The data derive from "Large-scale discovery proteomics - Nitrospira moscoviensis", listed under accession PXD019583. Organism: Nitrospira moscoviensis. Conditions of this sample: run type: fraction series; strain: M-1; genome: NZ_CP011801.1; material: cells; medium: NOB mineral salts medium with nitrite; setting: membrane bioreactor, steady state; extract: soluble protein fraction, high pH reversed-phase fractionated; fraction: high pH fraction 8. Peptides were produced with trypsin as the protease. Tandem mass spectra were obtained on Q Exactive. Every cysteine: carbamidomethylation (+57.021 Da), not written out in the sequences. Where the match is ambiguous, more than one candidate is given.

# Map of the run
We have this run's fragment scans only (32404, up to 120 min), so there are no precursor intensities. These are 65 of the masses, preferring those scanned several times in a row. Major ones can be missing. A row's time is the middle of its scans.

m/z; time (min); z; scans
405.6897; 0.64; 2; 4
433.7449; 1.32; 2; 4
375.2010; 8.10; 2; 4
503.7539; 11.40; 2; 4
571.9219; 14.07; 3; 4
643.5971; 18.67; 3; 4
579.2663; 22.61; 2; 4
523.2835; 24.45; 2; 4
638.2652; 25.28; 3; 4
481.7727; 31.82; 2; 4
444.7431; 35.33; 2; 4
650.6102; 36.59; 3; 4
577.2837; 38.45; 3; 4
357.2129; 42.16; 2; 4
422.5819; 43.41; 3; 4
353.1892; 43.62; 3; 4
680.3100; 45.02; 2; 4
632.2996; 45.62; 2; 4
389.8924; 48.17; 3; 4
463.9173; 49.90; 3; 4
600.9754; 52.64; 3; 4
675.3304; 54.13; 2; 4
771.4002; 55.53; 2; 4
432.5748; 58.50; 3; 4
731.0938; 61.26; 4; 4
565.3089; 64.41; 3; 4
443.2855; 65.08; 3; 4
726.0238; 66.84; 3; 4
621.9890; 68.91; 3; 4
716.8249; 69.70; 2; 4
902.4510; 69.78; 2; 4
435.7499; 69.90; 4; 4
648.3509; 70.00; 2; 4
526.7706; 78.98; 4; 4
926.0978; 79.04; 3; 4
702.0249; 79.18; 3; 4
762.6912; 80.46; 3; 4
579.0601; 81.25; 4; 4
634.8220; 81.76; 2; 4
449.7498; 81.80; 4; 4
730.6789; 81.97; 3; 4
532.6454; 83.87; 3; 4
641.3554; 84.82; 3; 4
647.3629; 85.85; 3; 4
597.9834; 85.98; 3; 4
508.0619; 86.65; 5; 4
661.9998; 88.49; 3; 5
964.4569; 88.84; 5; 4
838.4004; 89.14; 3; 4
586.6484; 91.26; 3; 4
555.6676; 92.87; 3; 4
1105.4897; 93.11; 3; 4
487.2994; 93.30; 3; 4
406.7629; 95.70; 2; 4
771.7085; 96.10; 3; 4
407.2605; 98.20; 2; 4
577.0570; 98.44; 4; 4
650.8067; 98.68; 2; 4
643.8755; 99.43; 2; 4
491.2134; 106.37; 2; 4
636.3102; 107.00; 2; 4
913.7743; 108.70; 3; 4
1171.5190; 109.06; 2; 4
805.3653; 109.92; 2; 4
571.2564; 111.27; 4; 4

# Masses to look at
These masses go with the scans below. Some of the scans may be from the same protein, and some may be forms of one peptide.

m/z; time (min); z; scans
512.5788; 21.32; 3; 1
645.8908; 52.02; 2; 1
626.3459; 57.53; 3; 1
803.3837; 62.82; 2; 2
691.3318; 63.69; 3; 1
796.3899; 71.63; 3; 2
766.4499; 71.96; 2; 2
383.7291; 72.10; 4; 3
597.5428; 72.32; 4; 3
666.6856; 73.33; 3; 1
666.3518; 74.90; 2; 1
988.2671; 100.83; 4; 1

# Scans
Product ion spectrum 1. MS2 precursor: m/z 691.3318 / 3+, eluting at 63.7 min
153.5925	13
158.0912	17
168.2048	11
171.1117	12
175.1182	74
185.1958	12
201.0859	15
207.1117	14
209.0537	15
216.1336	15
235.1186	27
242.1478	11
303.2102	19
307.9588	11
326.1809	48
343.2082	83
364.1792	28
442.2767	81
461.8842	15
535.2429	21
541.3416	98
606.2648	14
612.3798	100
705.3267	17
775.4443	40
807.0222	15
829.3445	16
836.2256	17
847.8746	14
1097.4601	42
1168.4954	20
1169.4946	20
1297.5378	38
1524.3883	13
Candidate: FTGYHVDGGYAEYAVVPAR, high
Fragment assignments: 158.0912: y1-NH3 | 171.1117: int. AV | 175.1182: y1 | 201.0859: int. AE | 326.1809: y3-NH3 | 343.2082: y3 | 442.2767: y4 | 541.3416: y5 | 606.2648: b5 | 612.3798: y6 | 705.3267: b6 | 775.4443: y7 | 1097.4601: b10 | 1168.4954: b11 | 1169.4946: b11 13C | 1297.5378: b12

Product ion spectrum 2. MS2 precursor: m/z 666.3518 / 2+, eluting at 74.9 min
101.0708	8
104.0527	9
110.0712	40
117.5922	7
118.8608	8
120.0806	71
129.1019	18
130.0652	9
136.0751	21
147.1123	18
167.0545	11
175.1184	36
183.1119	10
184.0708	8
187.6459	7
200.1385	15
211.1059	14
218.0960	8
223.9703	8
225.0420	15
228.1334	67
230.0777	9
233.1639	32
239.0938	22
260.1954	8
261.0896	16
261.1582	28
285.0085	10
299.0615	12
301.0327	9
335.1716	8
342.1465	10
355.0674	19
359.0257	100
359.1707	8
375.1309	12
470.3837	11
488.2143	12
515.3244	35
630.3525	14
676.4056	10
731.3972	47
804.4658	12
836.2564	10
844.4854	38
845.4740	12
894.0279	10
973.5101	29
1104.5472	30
Candidate: INMEITDLINR, high
Fragment assignments: 104.0527: imm M | 175.1184: y1 | 200.1385: a2 | 211.1059: b2-NH3 | 228.1334: b2 | 342.1465: b3-NH3 | 359.1707: b3 | 375.1309: int. NME | 488.2143: b4 | 515.3244: y4 | 630.3525: y5 | 731.3972: y6 | 844.4854: y7 | 973.5101: y8 | 1104.5472: y9

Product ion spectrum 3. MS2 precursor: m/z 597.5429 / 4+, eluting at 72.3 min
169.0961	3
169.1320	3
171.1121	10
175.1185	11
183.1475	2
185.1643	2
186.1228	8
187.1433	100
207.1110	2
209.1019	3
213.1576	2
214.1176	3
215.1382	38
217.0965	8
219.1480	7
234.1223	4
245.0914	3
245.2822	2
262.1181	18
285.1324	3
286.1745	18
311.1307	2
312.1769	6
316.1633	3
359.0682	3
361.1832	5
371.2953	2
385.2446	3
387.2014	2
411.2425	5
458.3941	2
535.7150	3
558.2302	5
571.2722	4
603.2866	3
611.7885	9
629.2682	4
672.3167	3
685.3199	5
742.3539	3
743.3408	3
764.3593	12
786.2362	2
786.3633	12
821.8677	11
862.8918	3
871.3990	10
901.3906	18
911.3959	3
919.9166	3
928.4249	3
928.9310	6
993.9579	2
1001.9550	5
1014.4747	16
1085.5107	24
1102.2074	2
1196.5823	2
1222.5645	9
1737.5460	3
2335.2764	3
Candidate: TLAVFNVDGTFHAIDNTCVHR, high
Fragment assignments: 171.1121: int. AV | 175.1185: y1 | 186.1228: int. NV-CO | 187.1433: a2 | 209.1019: int. HA | 214.1176: int. NV | 215.1382: b2 | 234.1223: int. FN-CO | 262.1181: int. FN | 285.1324: int. FH | 286.1745: b3 | 312.1769: y2 | 361.1832: int. VFN | 385.2446: b4 | 411.2425: y3 | 571.2722: y4 | 611.7885: y10++ | 672.3167: y5 | 685.3199: y11++ | 764.3593: y13++ | 786.3633: y6 | 821.8677: y14++ | 862.8918: y15-NH3++ | 871.3990: y15++ | 901.3906: y7 | 919.9166: y16-NH3++ | 928.4249: y16++ | 928.9310: y16++ 13C | 1001.9550: y17++ | 1014.4747: y8 | 1085.5107: y9 | 1222.5645: y10

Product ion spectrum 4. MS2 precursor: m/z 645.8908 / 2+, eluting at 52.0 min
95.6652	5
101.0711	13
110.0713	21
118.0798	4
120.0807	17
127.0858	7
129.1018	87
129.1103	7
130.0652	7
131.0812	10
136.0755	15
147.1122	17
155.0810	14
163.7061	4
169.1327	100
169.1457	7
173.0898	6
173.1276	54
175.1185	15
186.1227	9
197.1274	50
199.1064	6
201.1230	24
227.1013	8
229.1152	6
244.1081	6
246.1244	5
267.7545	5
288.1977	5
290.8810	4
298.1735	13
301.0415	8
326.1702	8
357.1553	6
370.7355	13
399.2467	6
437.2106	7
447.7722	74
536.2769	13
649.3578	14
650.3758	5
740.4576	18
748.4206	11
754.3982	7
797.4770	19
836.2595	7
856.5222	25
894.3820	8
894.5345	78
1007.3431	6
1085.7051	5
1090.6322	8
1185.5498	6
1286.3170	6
Candidate: TVPVPGPGQVLVK, high
Fragment assignments: 101.0711: imm Q | 129.1018: y1-H2O | 147.1122: y1 | 173.1276: a2 | 201.1230: b2 | 298.1735: b3 | 370.7355: y7++ | 399.2467: y8++ | 437.2106: int. PGPGQ | 447.7722: y9++ | 536.2769: int. PGPGQV | 740.4576: y7 | 797.4770: y8 | 894.5345: y9

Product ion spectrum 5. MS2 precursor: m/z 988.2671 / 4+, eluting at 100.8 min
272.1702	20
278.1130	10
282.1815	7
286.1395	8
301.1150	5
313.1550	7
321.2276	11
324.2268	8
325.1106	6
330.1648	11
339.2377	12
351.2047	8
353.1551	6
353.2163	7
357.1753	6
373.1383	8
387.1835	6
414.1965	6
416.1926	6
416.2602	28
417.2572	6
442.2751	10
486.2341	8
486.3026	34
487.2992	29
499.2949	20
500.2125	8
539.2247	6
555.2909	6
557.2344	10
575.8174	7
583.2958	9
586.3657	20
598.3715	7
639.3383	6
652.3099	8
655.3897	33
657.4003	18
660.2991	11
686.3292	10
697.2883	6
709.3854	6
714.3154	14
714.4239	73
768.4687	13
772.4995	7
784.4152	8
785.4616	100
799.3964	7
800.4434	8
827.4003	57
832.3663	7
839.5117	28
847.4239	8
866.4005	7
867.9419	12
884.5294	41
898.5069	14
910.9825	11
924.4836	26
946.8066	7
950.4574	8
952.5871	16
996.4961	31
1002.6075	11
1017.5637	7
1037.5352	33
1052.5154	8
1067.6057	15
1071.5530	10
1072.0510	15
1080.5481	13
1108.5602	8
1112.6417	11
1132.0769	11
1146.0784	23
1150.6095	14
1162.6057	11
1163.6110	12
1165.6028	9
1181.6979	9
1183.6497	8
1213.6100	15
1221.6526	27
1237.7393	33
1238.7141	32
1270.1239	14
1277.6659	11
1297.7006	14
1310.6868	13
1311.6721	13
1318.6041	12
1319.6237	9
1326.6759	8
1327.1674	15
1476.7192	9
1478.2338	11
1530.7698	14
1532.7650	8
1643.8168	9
Candidate: LQGDHYIPIIAPIGTDREGNTYNINADLVAGAVAGALR picked at isotope +1, fairly high
Fragment assignments: 282.1815: int. IAP | 301.1150: int. QGD | 324.2268: int. IPI | 387.1835: int. IGTD | 414.1965: b4 | 416.2602: y4 | 487.2992: y5 | 575.8174: b10++ | 586.3657: y6 | 657.4003: y7 | 697.2883: b6-NH3 | 714.3154: b6 | 714.4239: y8 | 785.4616: y9 | 827.4003: b7 | 884.5294: y10 | 1037.5352: b9 | 1072.0510: b20-H2O++ | 1112.6417: y12 | 1150.6095: b10 | 1221.6526: b11 | 1270.1239: b23++ | 1297.7006: y14 | 1326.6759: b24++ | 1327.1674: b24++ 13C | 1476.7192: b27++

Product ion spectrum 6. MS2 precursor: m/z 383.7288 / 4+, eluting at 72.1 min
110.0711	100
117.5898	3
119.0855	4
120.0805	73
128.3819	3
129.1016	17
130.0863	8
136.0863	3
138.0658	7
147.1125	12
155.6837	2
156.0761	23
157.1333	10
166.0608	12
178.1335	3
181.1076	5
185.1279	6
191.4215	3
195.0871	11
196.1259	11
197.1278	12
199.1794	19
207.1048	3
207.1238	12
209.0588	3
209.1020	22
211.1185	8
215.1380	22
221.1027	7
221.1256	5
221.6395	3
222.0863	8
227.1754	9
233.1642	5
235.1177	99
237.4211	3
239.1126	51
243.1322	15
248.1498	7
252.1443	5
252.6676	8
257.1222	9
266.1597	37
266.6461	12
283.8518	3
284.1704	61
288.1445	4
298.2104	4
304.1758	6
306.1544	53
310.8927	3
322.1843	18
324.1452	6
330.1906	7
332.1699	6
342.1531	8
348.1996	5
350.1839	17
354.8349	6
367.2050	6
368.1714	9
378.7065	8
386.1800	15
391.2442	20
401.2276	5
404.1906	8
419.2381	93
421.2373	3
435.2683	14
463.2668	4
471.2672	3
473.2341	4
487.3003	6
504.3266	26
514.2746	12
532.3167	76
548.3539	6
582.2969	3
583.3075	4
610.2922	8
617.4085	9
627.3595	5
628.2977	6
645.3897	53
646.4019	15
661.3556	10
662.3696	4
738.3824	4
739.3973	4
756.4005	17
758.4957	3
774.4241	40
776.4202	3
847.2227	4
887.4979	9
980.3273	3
Candidate: IPHAILLEIFTHK, high
Fragment assignments: 110.0711: imm H | 120.0805: imm F | 129.1016: y1-H2O | 130.0863: y1-NH3 | 147.1125: y1 | 266.1597: y2-H2O | 266.6461: y4++ | 284.1704: y2 | 298.2104: int. AIL | 306.1544: int. PHA | 322.1843: int. HAI | 330.1906: b3-H2O | 348.1996: b3 | 367.2050: y3-H2O | 368.1714: int. FTH-H2O | 378.7065: y6-H2O++ | 386.1800: int. FTH | 391.2442: a4 | 401.2276: b4-H2O | 419.2381: b4 | 435.2683: b8-H2O++ | 504.3266: a5 | 514.2746: y4-H2O | 532.3167: b5 | 627.3595: y5-H2O | 756.4005: y6-H2O | 758.4957: b7 | 774.4241: y6 | 887.4979: y7

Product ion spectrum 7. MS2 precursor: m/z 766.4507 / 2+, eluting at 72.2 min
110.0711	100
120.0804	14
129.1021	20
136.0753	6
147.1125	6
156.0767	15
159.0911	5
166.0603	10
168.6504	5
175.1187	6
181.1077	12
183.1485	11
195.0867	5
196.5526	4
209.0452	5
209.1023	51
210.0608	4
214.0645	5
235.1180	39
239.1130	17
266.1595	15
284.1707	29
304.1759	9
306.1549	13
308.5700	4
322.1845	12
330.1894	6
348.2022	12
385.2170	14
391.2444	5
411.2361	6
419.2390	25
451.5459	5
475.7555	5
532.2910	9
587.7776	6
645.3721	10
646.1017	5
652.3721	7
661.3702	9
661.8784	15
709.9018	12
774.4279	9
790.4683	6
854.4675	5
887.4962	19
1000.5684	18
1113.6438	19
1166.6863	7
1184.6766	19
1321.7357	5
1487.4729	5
The same neutral mass as scan 6, in a different charge state and at about the same time. Recurring here: scan 6's b3, b4, y1, y2 and y7.
Candidate: IPHAILLEIFTHK, high
Fragment assignments: 110.0711: imm H | 120.0804: imm F | 129.1021: y1-H2O | 147.1125: y1 | 181.1077: int. HA-CO | 183.1485: a2 | 209.1023: int. HA | 235.1180: int. PH | 239.1130: int. TH | 266.1595: y2-H2O | 284.1707: y2 | 306.1549: int. PHA | 322.1845: int. HAI | 330.1894: b3-H2O | 348.2022: b3 | 385.2170: y3 | 391.2444: a4 | 419.2390: b4 | 532.2910: y4 | 645.3721: y5 | 652.3721: y11-H2O++ | 709.9018: y12++ | 887.4962: y7 | 1000.5684: y8 | 1166.6863: y10-H2O

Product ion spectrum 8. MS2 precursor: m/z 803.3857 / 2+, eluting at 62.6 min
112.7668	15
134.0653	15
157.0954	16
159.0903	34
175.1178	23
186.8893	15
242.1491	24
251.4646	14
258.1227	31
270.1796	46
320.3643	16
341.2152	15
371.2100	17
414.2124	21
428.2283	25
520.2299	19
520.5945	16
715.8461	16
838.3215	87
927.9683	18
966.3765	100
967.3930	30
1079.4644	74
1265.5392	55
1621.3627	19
Candidate: VGIAWLQGTCGQCR, high
Fragment assignments: 157.0954: b2 | 159.0903: imm W | 175.1178: y1 | 242.1491: int. LQ | 258.1227: int. AW | 270.1796: b3 | 341.2152: b4 | 428.2283: int. WLQ | 520.2299: y4 | 838.3215: y7 | 966.3765: y8 | 1079.4644: y9 | 1265.5392: y10

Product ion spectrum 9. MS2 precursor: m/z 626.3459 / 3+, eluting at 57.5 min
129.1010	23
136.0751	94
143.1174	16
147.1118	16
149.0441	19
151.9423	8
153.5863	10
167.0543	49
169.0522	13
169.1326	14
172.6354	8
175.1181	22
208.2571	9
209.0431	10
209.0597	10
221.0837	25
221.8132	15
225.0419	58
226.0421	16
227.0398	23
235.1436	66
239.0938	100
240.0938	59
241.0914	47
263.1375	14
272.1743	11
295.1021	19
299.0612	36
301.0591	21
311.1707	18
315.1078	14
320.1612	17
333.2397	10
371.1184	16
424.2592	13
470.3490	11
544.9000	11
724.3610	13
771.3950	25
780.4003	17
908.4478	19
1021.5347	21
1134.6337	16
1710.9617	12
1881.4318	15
Candidate: YVGINPVIIHGGGPQIDK, fairly high
Fragment assignments: 129.1010: y1-H2O | 136.0751: imm Y | 147.1118: y1 | 235.1436: a2 | 263.1375: b2 | 311.1707: int. NPV | 320.1612: b3 | 771.3950: y8 | 908.4478: y9 | 1021.5347: y10

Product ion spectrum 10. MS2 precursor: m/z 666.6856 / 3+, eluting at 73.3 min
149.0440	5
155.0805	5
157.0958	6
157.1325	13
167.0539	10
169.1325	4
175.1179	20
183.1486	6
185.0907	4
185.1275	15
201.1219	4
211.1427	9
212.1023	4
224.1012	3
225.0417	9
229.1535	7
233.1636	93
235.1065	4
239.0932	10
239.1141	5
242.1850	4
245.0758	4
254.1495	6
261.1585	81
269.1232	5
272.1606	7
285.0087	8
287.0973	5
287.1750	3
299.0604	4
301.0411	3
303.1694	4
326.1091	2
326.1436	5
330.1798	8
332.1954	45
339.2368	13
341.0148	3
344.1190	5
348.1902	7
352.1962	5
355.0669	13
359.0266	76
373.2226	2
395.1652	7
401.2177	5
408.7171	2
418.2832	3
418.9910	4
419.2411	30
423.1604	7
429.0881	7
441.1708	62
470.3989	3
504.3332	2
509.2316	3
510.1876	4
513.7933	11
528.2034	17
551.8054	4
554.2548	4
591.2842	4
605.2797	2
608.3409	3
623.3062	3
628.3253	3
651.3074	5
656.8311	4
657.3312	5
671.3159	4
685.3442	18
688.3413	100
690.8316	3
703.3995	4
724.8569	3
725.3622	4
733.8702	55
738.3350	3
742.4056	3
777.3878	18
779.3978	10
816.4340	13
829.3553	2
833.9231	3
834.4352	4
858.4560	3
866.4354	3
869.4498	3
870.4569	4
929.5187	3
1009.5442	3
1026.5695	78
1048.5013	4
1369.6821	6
Candidate: FLALSPGGGGDPLKPGDMIR, high
Fragment assignments: 155.0805: int. PG | 157.0958: int. SP-CO | 157.1325: int. LA-CO | 175.1179: y1 | 183.1486: int. PL-CO | 185.0907: int. SP | 185.1275: int. LA | 201.1219: int. LS | 211.1427: int. PL | 212.1023: int. PGG | 233.1636: a2 | 242.1850: int. LK | 254.1495: int. ALS-H2O | 261.1585: b2 | 269.1232: int. PGGG | 272.1606: int. ALS | 287.0973: int. GGGD | 326.1436: int. PGGGG | 332.1954: b3 | 339.2368: int. PLK | 408.7171: y7++ | 419.2411: y3 | 441.1708: int. PGGGGD | 513.7933: y9++ | 591.2842: y5 | 608.3409: int. PLKPGD | 628.3253: y12++ | 656.8311: y13++ | 657.3312: y13++ 13C | 671.3159: y6-NH3 | 685.3442: y14++ | 688.3413: y6 | 725.3622: y15-NH3++ | 733.8702: y15++ | 777.3878: y16++ | 816.4340: y7 | 833.9231: y17++ | 869.4498: y18++ | 929.5187: y8 | 1009.5442: y9-NH3 | 1026.5695: y9 | 1369.6821: y14

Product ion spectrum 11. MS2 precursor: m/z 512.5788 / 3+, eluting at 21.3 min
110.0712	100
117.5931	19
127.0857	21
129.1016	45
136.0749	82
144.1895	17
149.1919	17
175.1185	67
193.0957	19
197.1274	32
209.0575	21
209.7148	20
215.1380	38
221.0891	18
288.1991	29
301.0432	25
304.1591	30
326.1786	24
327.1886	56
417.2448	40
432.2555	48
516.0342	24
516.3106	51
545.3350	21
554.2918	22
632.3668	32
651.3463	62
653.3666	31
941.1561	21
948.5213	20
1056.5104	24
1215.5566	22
Candidate: YGGHAMTDASLKER, fairly high
Fragment assignments: 110.0712: imm H | 136.0749: imm Y | 175.1185: y1 | 193.0957: a2 | 221.0891: b2 | 304.1591: y2 | 432.2555: y3 | 545.3350: y4 | 632.3668: y5 | 1215.5566: b12-NH3

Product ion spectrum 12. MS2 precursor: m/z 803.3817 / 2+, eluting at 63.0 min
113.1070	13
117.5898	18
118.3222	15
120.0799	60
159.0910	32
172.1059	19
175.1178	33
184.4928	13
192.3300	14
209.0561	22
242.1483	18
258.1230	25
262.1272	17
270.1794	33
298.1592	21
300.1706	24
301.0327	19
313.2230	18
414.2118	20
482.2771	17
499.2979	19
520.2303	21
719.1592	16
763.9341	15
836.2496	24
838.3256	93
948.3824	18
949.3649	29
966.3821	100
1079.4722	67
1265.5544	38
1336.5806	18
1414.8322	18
Same precursor as scan 8 and at about the same time. Recurring here: that scan's b3, y1, y4, y7, y8, y9 and y10.
Candidate: VGIAWLQGTCGQCR, high
Fragment assignments: 159.0910: imm W | 175.1178: y1 | 242.1483: int. LQ | 258.1230: int. AW | 270.1794: b3 | 300.1706: int. WL | 520.2303: y4 | 838.3256: y7 | 949.3649: y8-NH3 | 966.3821: y8 | 1079.4722: y9 | 1265.5544: y10 | 1336.5806: y11

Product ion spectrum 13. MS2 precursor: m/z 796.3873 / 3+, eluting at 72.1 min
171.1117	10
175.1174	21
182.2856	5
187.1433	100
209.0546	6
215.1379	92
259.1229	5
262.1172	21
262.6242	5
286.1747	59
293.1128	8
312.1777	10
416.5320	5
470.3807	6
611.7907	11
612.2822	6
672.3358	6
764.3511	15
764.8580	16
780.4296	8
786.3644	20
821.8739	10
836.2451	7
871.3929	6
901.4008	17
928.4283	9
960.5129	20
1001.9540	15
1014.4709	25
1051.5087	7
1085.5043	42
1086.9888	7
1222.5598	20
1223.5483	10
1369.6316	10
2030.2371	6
The same neutral mass as scan 3, in a different charge state and at about the same time. The peaks in common include scan 3's y9, y10, y10++, y13++, y14++, y15++, y16++ and y17++.
Candidate: TLAVFNVDGTFHAIDNTCVHR, high
Fragment assignments: 171.1117: int. AV | 175.1174: y1 | 187.1433: a2 | 215.1379: b2 | 262.1172: int. FN | 286.1747: b3 | 312.1777: y2 | 611.7907: y10++ | 672.3358: y5 | 764.3511: y13++ | 764.8580: y13++ 13C | 786.3644: y6 | 821.8739: y14++ | 871.3929: y15++ | 901.4008: y7 | 928.4283: y16++ | 1001.9540: y17++ | 1014.4709: y8 | 1051.5087: y18++ | 1085.5043: y9 | 1086.9888: y19++ | 1222.5598: y10 | 1369.6316: y11

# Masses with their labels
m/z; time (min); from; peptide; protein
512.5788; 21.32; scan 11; YGGHAMTDASLKER; argB
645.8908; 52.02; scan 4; TVPVPGPGQVLVK; adh
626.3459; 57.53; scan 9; YVGINPVIIHGGGPQIDK; argB
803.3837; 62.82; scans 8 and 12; VGIAWLQGTCGQCR; adh
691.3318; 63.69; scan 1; FTGYHVDGGYAEYAVVPAR; adh
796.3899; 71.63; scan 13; TLAVFNVDGTFHAIDNTCVHR; Dioxygenase, ferredoxin subunit (A0A0K2GC00)
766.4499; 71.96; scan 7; IPHAILLEIFTHK; argB
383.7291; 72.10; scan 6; IPHAILLEIFTHK; argB
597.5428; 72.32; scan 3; TLAVFNVDGTFHAIDNTCVHR; Dioxygenase, ferredoxin subunit (A0A0K2GC00)
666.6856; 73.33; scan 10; FLALSPGGGGDPLKPGDMIR; yrbD
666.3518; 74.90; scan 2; INMEITDLINR; argB
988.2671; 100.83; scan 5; LQGDHYIPIIAPIGTDREGNTYNINADLVAGAVAGALR picked at isotope +1; argB

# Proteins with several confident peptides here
- Scans 1, 4, 8 and 12: 3 peptides of alcohol dehydrogenase (adh, A0A0K2GJZ1). These scans cover residues 20-32, 83-96 and 111-129 of its 329 residues.
- Scans 2, 5, 6, 7, 9 and 11: 5 peptides of Acetylglutamate kinase (argB, A0A0K2G6U8). These scans cover residues 30-43, 53-70, 104-114, 174-211 and 278-290 of its 298 residues.